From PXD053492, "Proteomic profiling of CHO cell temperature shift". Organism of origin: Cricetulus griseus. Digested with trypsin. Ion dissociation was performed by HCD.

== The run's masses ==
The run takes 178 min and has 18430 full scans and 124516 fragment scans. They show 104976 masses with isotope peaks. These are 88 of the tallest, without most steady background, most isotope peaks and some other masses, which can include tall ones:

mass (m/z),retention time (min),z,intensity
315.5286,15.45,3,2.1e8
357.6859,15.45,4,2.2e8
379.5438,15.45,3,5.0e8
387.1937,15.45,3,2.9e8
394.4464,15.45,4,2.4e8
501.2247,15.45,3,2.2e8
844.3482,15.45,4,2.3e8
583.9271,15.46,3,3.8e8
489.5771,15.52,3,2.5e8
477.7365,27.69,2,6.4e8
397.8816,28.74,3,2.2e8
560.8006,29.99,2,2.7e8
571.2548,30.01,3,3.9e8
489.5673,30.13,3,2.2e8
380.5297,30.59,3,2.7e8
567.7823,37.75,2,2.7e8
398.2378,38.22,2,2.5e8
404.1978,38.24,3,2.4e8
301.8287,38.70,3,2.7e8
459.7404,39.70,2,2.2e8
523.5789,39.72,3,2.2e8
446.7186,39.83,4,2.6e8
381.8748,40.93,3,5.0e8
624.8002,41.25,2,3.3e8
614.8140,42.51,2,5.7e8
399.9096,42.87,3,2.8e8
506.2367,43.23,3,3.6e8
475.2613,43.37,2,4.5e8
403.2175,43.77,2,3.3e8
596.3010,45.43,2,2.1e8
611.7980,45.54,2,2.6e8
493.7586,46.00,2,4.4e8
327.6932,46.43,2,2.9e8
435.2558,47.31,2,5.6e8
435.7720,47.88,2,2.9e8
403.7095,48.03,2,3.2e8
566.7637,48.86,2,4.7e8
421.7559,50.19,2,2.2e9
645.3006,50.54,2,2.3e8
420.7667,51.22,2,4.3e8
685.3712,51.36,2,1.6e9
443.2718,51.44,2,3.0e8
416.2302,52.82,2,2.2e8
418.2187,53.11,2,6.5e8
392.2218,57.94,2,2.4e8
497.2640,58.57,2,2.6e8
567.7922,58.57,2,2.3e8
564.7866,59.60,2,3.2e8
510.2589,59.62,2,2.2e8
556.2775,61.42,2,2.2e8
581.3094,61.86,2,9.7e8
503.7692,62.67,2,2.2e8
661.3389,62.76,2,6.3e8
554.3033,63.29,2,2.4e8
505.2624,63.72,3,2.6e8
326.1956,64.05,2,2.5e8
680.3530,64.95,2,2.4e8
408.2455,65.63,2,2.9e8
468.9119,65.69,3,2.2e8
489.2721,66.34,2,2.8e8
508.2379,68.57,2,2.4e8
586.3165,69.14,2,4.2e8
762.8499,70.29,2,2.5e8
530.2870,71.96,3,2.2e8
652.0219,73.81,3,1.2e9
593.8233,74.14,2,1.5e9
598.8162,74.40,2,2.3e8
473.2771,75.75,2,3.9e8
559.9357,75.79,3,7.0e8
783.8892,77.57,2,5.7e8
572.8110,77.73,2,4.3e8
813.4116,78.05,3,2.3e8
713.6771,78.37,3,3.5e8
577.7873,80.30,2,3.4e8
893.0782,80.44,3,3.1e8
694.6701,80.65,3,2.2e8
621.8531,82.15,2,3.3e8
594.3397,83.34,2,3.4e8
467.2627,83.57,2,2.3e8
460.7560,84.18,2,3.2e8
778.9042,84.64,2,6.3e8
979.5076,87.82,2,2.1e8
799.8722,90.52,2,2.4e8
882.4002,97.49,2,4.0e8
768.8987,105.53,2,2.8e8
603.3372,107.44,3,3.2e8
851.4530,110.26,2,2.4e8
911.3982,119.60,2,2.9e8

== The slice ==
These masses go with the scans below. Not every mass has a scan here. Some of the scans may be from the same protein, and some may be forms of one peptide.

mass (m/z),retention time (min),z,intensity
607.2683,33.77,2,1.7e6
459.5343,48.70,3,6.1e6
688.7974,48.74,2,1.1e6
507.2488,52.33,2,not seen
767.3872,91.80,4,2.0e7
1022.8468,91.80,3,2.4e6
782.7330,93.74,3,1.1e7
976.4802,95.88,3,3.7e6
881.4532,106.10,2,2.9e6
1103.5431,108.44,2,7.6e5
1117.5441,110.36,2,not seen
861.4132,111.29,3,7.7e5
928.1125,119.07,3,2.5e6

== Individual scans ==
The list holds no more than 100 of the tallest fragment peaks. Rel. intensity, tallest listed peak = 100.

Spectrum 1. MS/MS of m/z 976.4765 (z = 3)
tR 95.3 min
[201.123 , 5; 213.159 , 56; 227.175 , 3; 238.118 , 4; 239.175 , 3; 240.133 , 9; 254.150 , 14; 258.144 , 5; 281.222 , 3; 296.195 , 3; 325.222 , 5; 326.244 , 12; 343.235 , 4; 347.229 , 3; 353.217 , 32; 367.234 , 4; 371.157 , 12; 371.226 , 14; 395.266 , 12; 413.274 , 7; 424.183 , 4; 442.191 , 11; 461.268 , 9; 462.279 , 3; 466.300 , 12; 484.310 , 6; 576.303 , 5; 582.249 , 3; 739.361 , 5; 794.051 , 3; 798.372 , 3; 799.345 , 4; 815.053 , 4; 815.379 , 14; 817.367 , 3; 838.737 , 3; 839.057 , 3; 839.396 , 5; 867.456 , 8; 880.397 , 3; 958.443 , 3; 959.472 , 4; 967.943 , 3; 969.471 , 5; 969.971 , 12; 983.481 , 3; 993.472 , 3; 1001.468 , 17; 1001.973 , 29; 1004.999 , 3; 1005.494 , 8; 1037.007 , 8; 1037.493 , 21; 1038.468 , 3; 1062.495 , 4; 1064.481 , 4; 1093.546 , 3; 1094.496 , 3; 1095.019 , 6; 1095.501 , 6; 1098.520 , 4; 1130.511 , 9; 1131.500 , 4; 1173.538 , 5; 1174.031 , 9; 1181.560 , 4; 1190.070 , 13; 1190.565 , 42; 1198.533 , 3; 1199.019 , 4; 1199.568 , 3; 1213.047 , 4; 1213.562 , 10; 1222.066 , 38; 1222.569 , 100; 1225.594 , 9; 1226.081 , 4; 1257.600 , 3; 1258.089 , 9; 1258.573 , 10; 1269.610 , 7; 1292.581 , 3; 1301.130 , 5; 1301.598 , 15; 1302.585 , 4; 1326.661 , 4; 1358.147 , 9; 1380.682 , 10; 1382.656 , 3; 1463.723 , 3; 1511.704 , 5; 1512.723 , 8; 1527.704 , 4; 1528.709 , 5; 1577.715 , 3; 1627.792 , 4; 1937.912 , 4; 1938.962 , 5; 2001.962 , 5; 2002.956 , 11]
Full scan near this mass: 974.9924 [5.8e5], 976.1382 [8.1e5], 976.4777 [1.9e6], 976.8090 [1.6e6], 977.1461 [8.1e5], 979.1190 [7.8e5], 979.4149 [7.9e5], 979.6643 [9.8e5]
Peak annotations: int. IS (201.12), b_2 (213.16), int. II (227.18), b_3 (326.24), y_3 (347.23), int. PSAD (371.16), b_4-H2O (395.27), b_4 (413.27), int. PSADA (442.19), y_4 (461.27), b_5-H2O (466.30), b_5 (484.31), y_5 (576.30), y_6 (739.36), y_7 (867.46), y_17-CH4SO++ (969.97), y_17-NH3++ (993.47), y_17++ (1001.97), y_18-CH4SO++ (1005.49), y_18++ (1037.49), b_21++ (1095.02), y_20-CH4SO++ (1098.52), y_20++ (1130.51), y_21++ (1174.03), y_22-CH4SO++ (1190.57), y_22-H2O++ (1213.56), y_22++ (1222.57), y_23-CH4SO++ (1226.08), y_23++ (1258.09), y_24-H2O++ (1292.58), y_24++ (1301.60), y_25++ (1358.15), b_26-NH3++ (1382.66), y_13 (1528.71), y_14 (1627.79), y_17 (2002.96)
Proposed peptide: VIISAPSADAPMFVM[Oxidation]GVN[Deamidated]QDKYDNSLK
Match confidence: 0.25
Lower-ranked matches: VIISAPSADAPMFVM[Oxidation]GVNQ[Deamidated]DKYDNSLK (confidence 0.20); another sequence or form (confidence 0.55)
Localization is not certain.
From: Glyceraldehyde-3-phosphate dehydrogenase (GAPDH, P17244), if the peptide is right

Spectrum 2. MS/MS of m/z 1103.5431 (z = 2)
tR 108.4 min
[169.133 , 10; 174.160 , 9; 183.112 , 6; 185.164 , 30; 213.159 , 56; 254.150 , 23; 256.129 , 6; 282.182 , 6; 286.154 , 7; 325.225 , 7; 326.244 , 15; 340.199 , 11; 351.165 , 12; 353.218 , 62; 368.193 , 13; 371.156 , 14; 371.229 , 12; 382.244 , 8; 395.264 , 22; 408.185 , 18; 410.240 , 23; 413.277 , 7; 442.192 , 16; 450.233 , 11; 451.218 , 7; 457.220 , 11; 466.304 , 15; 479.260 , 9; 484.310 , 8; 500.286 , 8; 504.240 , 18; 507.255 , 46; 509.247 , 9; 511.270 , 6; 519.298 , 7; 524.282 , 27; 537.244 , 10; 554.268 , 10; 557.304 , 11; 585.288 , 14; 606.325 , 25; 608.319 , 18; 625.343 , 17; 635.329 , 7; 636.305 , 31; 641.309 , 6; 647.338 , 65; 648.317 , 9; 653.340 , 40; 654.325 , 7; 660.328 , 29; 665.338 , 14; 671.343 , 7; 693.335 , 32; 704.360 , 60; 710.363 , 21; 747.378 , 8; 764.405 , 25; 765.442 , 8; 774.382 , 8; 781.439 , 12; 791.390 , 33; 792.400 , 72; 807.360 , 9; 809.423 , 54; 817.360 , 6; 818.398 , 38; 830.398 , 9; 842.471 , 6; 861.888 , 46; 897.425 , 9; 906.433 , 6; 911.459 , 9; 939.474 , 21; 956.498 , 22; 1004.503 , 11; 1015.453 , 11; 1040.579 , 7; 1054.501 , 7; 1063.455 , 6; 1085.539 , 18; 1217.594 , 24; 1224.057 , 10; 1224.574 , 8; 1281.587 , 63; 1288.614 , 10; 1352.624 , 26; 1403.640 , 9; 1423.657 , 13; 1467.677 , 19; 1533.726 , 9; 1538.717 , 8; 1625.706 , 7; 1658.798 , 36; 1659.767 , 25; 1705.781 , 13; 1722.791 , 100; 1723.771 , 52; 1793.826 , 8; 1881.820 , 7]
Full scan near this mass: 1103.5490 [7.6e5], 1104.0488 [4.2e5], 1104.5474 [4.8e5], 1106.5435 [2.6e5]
Peak annotations: a_2 (185.16), b_2 (213.16), int. SAP (256.13), b_3 (326.24), int. PSAD (371.16), b_4-H2O (395.26), b_4 (413.28), int. PSADA (442.19), b_5-H2O (466.30), b_5 (484.31), y_4 (504.24), y_5-H2O (585.29), y_11++ (641.31), y_6 (660.33), y_7 (807.36), y_16++ (861.89), y_17++ (897.43), y_8 (906.43), y_11-CH4SO (1217.59), y_11 (1281.59), y_12 (1352.62), y_13 (1467.68), y_14 (1538.72), y_15 (1625.71), y_16-NH3 (1705.78), y_16 (1722.79), y_17 (1793.83)
Proposed peptide: VIISAPSADAPMFVM[Oxidation]GVNQDK
Match confidence: 0.99
Lower-ranked matches: none
From: Glyceraldehyde-3-phosphate dehydrogenase (GAPDH, P17244)

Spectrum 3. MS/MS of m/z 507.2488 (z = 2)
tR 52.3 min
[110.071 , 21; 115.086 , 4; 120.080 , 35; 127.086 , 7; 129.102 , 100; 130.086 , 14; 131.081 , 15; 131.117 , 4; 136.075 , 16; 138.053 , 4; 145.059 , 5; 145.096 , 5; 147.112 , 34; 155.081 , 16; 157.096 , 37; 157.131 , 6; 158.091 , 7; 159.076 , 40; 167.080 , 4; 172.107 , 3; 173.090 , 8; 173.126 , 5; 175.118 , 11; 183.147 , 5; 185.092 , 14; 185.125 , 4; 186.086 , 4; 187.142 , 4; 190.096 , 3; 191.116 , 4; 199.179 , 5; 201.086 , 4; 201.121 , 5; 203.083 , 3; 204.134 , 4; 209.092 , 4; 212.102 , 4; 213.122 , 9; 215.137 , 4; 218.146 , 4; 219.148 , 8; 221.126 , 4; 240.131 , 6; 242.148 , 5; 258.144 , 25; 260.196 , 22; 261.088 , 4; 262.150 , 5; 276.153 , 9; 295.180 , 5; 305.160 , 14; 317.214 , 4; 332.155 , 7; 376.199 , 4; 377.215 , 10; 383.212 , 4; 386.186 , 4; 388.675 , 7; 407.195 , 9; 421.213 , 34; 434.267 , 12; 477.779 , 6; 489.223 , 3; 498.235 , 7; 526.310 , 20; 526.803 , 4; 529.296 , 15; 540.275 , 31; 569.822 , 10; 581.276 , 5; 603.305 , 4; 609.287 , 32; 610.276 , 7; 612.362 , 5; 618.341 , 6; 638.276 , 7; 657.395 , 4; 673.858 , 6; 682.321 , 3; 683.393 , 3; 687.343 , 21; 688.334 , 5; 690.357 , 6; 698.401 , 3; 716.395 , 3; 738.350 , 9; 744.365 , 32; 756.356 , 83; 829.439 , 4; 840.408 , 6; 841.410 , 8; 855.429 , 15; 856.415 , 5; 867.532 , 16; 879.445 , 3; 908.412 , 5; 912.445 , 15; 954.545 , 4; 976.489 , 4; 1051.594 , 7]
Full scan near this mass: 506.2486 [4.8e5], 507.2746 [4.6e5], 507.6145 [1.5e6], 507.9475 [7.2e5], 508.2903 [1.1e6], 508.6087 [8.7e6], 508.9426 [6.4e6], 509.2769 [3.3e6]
Peak annotations: imm(F) (120.08), y_1-H2O (129.10), y_1-NH3 (130.09), a_2 (131.08), y_1 (147.11), b_2 (159.08), b_3-H2O (240.13), b_3 (258.14), y_2 (276.15), y_3 (407.20), y_5 (609.29), b_7 (738.35), y_6 (756.36), y_7 (855.43), y_8 (912.45)
Proposed peptide: TGVFTTMEK
Match confidence: 0.99
Lower-ranked matches: none
From: Glyceraldehyde-3-phosphate dehydrogenase (GAPDH, P17244)

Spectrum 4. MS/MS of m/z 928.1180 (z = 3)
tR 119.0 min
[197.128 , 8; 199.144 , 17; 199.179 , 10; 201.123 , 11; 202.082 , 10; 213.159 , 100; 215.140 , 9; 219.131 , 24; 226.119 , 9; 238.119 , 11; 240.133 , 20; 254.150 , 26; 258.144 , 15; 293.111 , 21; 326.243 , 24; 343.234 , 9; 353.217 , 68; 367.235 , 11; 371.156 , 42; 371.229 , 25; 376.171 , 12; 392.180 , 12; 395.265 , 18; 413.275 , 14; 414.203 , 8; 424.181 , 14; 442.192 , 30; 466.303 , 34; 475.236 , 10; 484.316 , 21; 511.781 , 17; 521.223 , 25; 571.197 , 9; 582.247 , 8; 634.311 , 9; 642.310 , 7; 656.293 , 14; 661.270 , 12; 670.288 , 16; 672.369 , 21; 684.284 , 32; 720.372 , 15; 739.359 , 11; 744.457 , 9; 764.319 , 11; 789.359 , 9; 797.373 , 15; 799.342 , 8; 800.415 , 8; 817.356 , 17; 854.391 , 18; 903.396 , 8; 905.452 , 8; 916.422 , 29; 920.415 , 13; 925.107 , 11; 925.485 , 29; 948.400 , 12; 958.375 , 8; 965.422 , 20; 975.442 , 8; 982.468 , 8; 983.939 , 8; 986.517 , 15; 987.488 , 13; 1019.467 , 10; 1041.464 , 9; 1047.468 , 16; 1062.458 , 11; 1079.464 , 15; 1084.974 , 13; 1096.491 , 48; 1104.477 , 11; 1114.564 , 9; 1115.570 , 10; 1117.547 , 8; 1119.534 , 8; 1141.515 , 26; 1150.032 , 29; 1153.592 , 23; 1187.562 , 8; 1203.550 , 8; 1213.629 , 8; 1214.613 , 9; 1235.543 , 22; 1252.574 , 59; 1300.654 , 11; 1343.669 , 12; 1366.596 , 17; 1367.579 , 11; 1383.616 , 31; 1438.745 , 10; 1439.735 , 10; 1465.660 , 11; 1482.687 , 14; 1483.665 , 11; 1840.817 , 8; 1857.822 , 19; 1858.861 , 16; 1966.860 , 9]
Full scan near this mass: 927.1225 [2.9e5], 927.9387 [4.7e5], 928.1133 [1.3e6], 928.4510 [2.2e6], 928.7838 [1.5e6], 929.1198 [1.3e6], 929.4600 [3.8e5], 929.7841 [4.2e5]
Compared with scan 2, the neutral mass is about 576.26 Da heavier. The peaks in common include scan 2's b_2, b_3, b_4 and b_5. Shifted by that mass, divided by the ion's charge: that scan's y_7 to 1383.62 (y_12 here), y_8 to 1482.69 (y_13 here), y_11 to 1857.82 (y_16 here), y_16++ to 1150.03 (y_21++ here).
Peak annotations: y_2-H2O (201.12), int. NS (202.08), b_2 (213.16), y_2 (219.13), b_3 (326.24), int. PSAD (371.16), int. PMF (376.17), b_4-H2O (395.27), b_4 (413.28), int. PSADA (442.19), b_5-H2O (466.30), int. PMFV (475.24), b_5 (484.32), y_6 (739.36), y_7 (854.39), y_16-H2O++ (920.42), b_10 (925.49), y_8-NH3 (965.42), y_9-NH3 (1079.46), y_9 (1096.49), y_21-NH3++ (1141.52), y_21++ (1150.03), b_12 (1153.59), y_11-NH3 (1235.54), y_11 (1252.57), b_13 (1300.65), y_12-NH3 (1366.60), y_12 (1383.62), y_13-NH3 (1465.66), y_13 (1482.69), y_16-NH3 (1840.82), y_16 (1857.82)
Proposed peptide: VIISAPSADAPMFVMGVNQDKYDNSL
Match confidence: 0.99
Lower-ranked matches: none
From: Glyceraldehyde-3-phosphate dehydrogenase (GAPDH, P17244)

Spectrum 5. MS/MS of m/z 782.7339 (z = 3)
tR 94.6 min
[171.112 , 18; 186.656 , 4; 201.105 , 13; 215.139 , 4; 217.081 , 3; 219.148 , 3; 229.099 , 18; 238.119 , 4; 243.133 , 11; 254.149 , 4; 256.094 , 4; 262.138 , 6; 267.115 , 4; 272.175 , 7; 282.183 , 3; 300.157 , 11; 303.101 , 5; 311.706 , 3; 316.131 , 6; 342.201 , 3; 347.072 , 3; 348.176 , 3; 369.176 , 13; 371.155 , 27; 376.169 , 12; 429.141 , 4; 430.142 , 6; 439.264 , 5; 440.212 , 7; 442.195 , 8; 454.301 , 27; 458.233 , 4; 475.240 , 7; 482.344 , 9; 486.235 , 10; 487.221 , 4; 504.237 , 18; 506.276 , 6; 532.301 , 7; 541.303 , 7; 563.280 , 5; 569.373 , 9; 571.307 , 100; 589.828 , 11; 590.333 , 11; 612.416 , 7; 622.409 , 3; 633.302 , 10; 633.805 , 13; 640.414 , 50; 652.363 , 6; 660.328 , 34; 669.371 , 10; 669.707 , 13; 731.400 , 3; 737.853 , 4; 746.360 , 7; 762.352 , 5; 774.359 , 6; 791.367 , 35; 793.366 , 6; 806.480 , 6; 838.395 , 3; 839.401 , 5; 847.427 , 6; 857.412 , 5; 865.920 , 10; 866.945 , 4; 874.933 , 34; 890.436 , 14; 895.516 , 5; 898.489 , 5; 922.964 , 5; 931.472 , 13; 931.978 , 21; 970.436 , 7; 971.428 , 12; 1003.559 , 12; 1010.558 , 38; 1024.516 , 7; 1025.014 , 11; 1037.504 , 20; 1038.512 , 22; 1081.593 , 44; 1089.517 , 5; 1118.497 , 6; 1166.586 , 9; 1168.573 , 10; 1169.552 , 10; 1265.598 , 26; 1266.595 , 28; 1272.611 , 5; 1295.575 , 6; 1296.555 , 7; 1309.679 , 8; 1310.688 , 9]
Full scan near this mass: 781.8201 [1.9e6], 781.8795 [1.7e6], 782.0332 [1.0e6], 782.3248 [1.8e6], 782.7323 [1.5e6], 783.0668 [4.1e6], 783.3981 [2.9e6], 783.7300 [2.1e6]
Peak annotations: y_2 (262.14), b_6-H2O++ (311.71), int. PSAD (371.16), int. PMF (376.17), b_9-H2O++ (439.26), int. PSADA (442.20), b_4 (482.34), y_4-H2O (486.24), y_4 (504.24), b_11-H2O++ (532.30), b_11++ (541.30), b_5 (569.37), b_12++ (589.83), b_12++ isotope (590.33), a_6 (612.42), y_11++ (633.30), y_11++ isotope (633.81), b_6 (640.41), y_6 (660.33), y_7 (791.37), b_8-H2O (806.48), y_8 (890.44), b_10 (1010.56), y_9 (1037.50), y_9 isotope (1038.51), b_11 (1081.59), y_11 (1265.60), y_11 isotope (1266.60), b_13 (1309.68), b_13 isotope (1310.69)
Proposed peptide: RVIISAPSADAPMFVMGVNQDK
Match confidence: 0.99
Lower-ranked matches: none
From: Glyceraldehyde-3-phosphate dehydrogenase (GAPDH, P17244)

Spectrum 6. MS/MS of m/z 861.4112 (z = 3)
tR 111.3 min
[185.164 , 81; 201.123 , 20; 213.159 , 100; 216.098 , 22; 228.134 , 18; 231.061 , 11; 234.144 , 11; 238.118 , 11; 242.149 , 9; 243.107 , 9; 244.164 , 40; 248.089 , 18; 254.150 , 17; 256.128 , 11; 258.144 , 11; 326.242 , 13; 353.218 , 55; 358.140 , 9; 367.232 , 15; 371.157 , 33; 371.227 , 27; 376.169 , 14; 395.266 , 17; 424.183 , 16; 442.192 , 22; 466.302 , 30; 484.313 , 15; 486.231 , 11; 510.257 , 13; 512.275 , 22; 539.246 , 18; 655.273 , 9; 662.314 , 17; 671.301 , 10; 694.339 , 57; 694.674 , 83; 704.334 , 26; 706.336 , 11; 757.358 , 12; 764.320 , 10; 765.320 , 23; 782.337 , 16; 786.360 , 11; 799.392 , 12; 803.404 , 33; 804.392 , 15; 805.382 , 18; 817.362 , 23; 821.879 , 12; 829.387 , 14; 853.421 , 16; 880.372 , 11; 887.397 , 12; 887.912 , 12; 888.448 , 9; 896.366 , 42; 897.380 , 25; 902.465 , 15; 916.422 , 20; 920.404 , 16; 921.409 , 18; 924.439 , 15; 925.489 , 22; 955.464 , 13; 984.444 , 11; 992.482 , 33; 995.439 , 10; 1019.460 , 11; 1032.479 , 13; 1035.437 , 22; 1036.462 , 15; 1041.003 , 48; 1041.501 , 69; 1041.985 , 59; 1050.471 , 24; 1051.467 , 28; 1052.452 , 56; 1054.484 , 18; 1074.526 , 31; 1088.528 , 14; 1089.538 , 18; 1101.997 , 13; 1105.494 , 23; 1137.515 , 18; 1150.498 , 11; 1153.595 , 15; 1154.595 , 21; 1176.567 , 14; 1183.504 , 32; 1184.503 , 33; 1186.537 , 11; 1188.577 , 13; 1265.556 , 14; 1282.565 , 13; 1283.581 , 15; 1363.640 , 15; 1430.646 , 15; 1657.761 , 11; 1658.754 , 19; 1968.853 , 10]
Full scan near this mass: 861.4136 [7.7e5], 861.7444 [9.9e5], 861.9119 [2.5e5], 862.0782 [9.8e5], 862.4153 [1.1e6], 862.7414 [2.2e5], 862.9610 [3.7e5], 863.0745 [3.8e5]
Against scan 4, the neutral mass is about 200.12 Da lighter. The peaks in common include that scan's b_2, b_3, b_5, b_10 and b_12. Shifted by that mass: that scan's y_6 to 539.25 (y_4 here), y_9 to 896.37 (y_7 here), y_11 to 1052.45 (y_9 here), y_12 to 1183.50 (y_10 here), y_13 to 1282.57 (y_11 here).
Peak annotations: a_2 (185.16), b_2 (213.16), y_2-NH3 (231.06), int. SAP-H2O (238.12), y_2 (248.09), int. SAP (256.13), b_3 (326.24), int. PSAD (371.16), int. PMF (376.17), b_4-H2O (395.27), int. PSADA (442.19), b_5-H2O (466.30), b_5 (484.31), int. NQDK (486.23), y_4 (539.25), y_6-H2O (764.32), y_6 (782.34), y_14++ (829.39), y_7 (896.37), b_10 (925.49), y_8 (995.44), y_9-NH3 (1035.44), y_9 (1052.45), b_12 (1153.60), b_12 isotope (1154.60), y_10 (1183.50), y_10 isotope (1184.50), y_11-NH3 (1265.56), y_11 (1282.57), y_14 (1657.76), y_14 isotope (1658.75)
Proposed peptide: VIISAPSADAPMFVMGVNQDKYDN
Match confidence: 0.99
Lower-ranked matches: none
From: Glyceraldehyde-3-phosphate dehydrogenase (GAPDH, P17244)

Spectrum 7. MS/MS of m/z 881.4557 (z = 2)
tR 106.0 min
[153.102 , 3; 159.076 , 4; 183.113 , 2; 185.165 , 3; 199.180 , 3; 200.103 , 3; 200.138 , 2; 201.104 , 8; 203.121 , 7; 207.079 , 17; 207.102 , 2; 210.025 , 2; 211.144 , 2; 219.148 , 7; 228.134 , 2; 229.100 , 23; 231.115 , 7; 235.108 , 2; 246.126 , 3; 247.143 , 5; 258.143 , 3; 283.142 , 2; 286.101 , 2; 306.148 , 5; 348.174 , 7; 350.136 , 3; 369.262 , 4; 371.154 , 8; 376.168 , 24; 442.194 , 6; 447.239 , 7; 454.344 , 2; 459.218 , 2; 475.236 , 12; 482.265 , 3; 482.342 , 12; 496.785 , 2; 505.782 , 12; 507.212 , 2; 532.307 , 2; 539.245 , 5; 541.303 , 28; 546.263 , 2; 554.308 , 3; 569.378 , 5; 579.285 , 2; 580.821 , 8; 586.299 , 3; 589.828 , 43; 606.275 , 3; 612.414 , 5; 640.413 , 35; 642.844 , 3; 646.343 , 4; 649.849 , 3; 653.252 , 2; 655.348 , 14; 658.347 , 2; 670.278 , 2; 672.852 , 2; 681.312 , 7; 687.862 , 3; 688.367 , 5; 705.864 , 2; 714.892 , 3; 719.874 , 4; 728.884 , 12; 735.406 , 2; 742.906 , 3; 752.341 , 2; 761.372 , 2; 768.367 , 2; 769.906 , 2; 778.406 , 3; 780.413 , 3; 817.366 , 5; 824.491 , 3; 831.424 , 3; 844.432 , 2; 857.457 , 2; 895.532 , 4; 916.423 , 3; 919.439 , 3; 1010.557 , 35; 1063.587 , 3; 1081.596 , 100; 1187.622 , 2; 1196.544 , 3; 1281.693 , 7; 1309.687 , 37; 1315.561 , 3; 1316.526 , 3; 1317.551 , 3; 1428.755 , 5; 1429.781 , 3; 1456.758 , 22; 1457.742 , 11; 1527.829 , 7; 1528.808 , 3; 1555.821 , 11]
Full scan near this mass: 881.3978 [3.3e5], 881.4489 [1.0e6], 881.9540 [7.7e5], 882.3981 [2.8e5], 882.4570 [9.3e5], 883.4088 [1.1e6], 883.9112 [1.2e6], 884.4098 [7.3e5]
Peak annotations: int. SA (159.08), int. PM-CO (201.10), int. VM-CO (203.12), y_2 (207.08), int. FV-CO (219.15), int. PM (229.10), int. VM (231.12), int. FV (247.14), y_3 (306.15), b_3 (369.26), int. PSAD (371.15), int. PMF (376.17), int. PSADA (442.19), int. PMFV (475.24), b_4 (482.34), b_10-H2O++ (496.79), b_10++ (505.78), int. PSADAP (539.25), b_11++ (541.30), b_5 (569.38), b_12-H2O++ (580.82), b_12++ (589.83), int. PMFVM (606.28), a_6 (612.41), b_6 (640.41), b_13-H2O++ (646.34), b_13++ (655.35), y_6 (681.31), b_14-H2O++ (719.87), b_14++ (728.88), y_7 (752.34), b_15-NH3++ (769.91), b_15++ (778.41), b_8 (824.49), b_9 (895.53), b_10 (1010.56), b_11-H2O (1063.59), b_11 (1081.60), a_13 (1281.69), b_13 (1309.69), a_14 (1428.76), b_14 (1456.76), a_15 (1527.83), b_15 (1555.82)
Proposed peptide: RVIISAPSADAPMFVMG
Match confidence: 0.50
Lower-ranked matches: RVILSAPSADAPMFVMG (confidence 0.50)
I/L variants: identical fragment masses.
From: Glyceraldehyde-3-phosphate dehydrogenase (GAPDH, P17244)

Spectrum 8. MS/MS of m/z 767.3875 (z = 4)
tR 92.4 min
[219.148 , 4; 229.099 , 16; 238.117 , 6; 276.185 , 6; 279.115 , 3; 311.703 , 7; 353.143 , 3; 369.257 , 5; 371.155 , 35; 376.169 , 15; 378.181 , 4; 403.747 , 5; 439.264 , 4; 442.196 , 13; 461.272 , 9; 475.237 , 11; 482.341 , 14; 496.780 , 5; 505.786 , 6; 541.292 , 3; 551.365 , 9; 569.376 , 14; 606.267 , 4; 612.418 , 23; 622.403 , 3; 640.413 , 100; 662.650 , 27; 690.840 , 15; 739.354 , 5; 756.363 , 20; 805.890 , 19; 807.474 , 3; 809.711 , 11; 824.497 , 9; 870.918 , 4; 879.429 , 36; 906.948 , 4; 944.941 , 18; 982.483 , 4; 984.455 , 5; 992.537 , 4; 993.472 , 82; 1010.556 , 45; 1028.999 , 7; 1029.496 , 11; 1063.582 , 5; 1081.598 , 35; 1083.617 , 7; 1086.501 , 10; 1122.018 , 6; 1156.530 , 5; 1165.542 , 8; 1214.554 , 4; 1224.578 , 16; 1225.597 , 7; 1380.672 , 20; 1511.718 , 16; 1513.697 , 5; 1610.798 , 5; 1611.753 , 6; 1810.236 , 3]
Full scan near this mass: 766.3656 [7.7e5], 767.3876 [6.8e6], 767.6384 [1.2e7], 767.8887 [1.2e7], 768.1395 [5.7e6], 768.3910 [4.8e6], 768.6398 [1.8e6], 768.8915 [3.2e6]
Compared with scan 5, the neutral mass is about 720.34 Da heavier. Shared peaks include that scan's b_4, b_5, b_6, b_10 and b_11. Moved by the same mass: that scan's y_2 to 982.48 (y_8 here), y_4 to 1224.58 (y_10 here), y_6 to 1380.67 (y_12 here), y_7 to 1511.72 (y_13 here), y_8 to 1610.80 (y_14 here).
Peak annotations: int. PM (229.10), b_5-H2O++ (276.19), int. MF (279.12), b_6-H2O++ (311.70), b_3 (369.26), int. PSAD (371.16), int. PMF (376.17), int. MFV (378.18), b_8-H2O++ (403.75), b_9-H2O++ (439.26), int. PSADA (442.20), y_4 (461.27), int. PMFV (475.24), b_4 (482.34), b_10-H2O++ (496.78), b_10++ (505.79), b_5-H2O (551.37), b_5 (569.38), a_6 (612.42), b_6-H2O (622.40), b_6 (640.41), y_17+++ (662.65), y_12++ (690.84), y_6 (739.35), y_13++ (756.36), y_14++ (805.89), b_8-NH3 (807.47), y_22+++ (809.71), b_8 (824.50), y_15-NH3++ (870.92), y_15++ (879.43), y_16++ (944.94), y_8 (982.48), y_17-H2O++ (984.46), b_10-H2O (992.54), y_17++ (993.47), b_10 (1010.56), y_18++ (1029.00), y_18++ isotope (1029.50), b_11-H2O (1063.58), b_11 (1081.60), y_19++ (1086.50), y_20++ (1122.02), y_21-H2O++ (1156.53), y_21++ (1165.54), y_10 (1224.58), y_12 (1380.67), y_13 (1511.72), y_14 (1610.80)
Proposed peptide: RVIISAPSADAPMFVMGVNQDKYDNSLK
Match confidence: 0.99
Lower-ranked matches: none
From: Glyceraldehyde-3-phosphate dehydrogenase (GAPDH, P17244)

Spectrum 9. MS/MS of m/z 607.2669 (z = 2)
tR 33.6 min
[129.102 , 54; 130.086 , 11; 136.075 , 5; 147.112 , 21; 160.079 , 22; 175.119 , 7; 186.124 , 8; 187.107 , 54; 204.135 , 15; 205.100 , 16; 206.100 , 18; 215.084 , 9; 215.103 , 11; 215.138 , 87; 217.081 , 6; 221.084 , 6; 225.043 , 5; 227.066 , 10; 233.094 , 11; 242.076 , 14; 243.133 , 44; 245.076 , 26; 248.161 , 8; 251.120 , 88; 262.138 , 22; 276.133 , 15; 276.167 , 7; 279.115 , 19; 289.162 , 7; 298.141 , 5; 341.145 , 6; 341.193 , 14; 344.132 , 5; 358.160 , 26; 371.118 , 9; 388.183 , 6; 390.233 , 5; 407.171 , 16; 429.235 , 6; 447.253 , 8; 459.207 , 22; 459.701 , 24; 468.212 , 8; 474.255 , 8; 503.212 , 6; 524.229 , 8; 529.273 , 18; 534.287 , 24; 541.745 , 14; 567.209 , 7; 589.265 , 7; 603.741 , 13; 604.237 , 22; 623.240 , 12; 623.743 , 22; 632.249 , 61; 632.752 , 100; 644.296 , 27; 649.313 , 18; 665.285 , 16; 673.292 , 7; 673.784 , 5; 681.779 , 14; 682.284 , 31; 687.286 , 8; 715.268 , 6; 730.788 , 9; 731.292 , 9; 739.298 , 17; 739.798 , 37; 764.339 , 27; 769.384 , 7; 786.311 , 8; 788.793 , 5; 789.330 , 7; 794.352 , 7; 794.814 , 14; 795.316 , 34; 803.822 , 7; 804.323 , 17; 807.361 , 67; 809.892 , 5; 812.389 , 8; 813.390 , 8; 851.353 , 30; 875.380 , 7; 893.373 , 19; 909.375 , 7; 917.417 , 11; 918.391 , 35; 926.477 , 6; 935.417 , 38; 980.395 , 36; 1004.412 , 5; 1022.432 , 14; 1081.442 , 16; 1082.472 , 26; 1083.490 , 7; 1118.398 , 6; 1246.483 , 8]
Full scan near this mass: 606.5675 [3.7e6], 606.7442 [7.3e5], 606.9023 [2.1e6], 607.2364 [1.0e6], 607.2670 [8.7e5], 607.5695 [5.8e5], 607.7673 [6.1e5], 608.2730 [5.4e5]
Peak annotations: y_1-H2O (129.10), y_1-NH3 (130.09), imm(Y) (136.08), y_1 (147.11), y_2-H2O (186.12), y_2-NH3 (187.11), y_2 (204.14), a_2 (251.12), b_2 (279.12), y_3 (341.19), b_3 (407.17), y_8-H2O++ (459.21), y_8-NH3++ (459.70), y_8++ (468.21), y_5 (529.27), y_9++ (541.75), y_6 (644.30), y_7 (807.36), y_8-H2O (917.42), y_8-NH3 (918.39), y_8 (935.42), y_9 (1082.47)
Proposed peptide: MFQYDSTHGK
Match confidence: 0.99
Lower-ranked matches: none
From: Glyceraldehyde-3-phosphate dehydrogenase (GAPDH, P17244)

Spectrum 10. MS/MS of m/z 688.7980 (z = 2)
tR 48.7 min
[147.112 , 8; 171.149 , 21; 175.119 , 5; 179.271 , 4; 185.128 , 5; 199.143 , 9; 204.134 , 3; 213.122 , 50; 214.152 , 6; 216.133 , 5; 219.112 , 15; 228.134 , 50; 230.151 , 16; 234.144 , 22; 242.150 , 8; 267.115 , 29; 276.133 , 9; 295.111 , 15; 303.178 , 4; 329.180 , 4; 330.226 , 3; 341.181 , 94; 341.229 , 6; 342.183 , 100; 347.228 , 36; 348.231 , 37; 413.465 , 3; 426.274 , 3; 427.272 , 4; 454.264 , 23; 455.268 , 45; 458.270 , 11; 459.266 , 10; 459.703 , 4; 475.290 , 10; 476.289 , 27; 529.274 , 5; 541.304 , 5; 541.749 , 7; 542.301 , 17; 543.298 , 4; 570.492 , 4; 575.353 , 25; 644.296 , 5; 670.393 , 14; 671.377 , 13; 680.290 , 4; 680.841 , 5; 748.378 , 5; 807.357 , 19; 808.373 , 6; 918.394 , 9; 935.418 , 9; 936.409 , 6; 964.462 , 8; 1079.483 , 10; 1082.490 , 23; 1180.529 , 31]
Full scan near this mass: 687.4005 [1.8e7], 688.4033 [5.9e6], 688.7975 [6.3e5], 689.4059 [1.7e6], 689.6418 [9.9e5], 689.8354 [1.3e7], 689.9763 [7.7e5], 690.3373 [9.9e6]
Compared with scan 9, the neutral mass is about 163.06 Da heavier. The peaks in common include that scan's y_1, y_2, y_5, y_6, y_7, y_8, y_9 and y_9++.
Peak annotations: y_1 (147.11), y_2 (204.13), a_2 (267.12), b_2 (295.11), y_8-NH3++ (459.70), y_5 (529.27), y_9++ (541.75), y_6 (644.30), precursor-NH3++ (680.29), y_7 (807.36), y_8-NH3 (918.39), y_8 (935.42), y_9 (1082.49)
Proposed peptide: YMFQYDSTHGK
Match confidence: 0.90
Lower-ranked matches: none
From: Glyceraldehyde-3-phosphate dehydrogenase (GAPDH, P17244)

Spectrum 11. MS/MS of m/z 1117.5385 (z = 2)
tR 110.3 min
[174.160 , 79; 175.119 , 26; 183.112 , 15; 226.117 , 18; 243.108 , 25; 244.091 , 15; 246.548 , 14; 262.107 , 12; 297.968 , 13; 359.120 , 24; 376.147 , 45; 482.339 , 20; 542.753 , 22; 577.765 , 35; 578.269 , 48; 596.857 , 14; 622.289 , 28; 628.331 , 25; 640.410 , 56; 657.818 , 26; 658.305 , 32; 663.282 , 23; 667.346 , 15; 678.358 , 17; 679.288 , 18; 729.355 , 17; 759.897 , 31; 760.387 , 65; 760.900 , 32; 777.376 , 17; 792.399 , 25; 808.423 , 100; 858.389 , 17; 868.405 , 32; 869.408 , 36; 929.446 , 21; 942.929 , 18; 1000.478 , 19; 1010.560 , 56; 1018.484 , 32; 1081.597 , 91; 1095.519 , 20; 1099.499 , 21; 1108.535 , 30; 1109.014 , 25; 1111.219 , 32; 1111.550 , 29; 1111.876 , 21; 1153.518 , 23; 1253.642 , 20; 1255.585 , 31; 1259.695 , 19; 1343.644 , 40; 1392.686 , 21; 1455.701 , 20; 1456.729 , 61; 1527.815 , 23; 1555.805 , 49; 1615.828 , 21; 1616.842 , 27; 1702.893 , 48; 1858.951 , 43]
Peak annotations: y_2-H2O (244.09), y_2 (262.11), y_3-NH3 (359.12), y_3 (376.15), b_4 (482.34), b_6 (640.41), y_6 (663.28), b_10 (1010.56), b_11 (1081.60), precursor-H2O++ (1108.54), y_10 (1153.52), b_16 (1702.89), b_18 (1858.95)
Proposed peptide: RVIISAPSADAPM[Oxidation]FVMGVNQD
Match confidence: 0.45
Lower-ranked matches: RVIISAPSADAPMFVM[Oxidation]GVNQD (confidence 0.45)
Localization is not certain.
From: Glyceraldehyde-3-phosphate dehydrogenase (GAPDH, P17244)

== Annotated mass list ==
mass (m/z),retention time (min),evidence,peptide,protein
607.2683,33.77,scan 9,MFQYDSTHGK,GAPDH
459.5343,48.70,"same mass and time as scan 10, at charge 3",YMFQYDSTHGK,GAPDH
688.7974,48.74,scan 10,YMFQYDSTHGK,GAPDH
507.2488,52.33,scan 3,TGVFTTMEK,GAPDH
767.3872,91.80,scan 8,RVIISAPSADAPMFVMGVNQDKYDNSLK,GAPDH
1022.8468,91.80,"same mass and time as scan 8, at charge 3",RVIISAPSADAPMFVMGVNQDKYDNSLK,GAPDH
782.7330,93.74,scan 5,RVIISAPSADAPMFVMGVNQDK,GAPDH
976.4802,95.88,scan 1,VIISAPSADAPMFVM[Oxidation]GVN[Deamidated]QDKYDNSLK (only a guess),"GAPDH, if the peptide is right"
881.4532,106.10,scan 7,RVIISAPSADAPMFVMG (I or L uncertain),GAPDH
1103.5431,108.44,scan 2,VIISAPSADAPMFVM[Oxidation]GVNQDK,GAPDH
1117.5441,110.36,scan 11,RVIISAPSADAPM[Oxidation]FVMGVNQD (site uncertain),GAPDH
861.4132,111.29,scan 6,VIISAPSADAPMFVMGVNQDKYDN,GAPDH
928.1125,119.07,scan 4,VIISAPSADAPMFVMGVNQDKYDNSL,GAPDH

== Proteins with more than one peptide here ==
- Scans 2, 3, 4, 5, 6, 7, 8, 9, 10 and 11: 10 peptides of Glyceraldehyde-3-phosphate dehydrogenase (GAPDH, P17244). These scans cover residues 43-53, 97-105 and 116-143 of its 333 residues. Scan 1 may belong here too.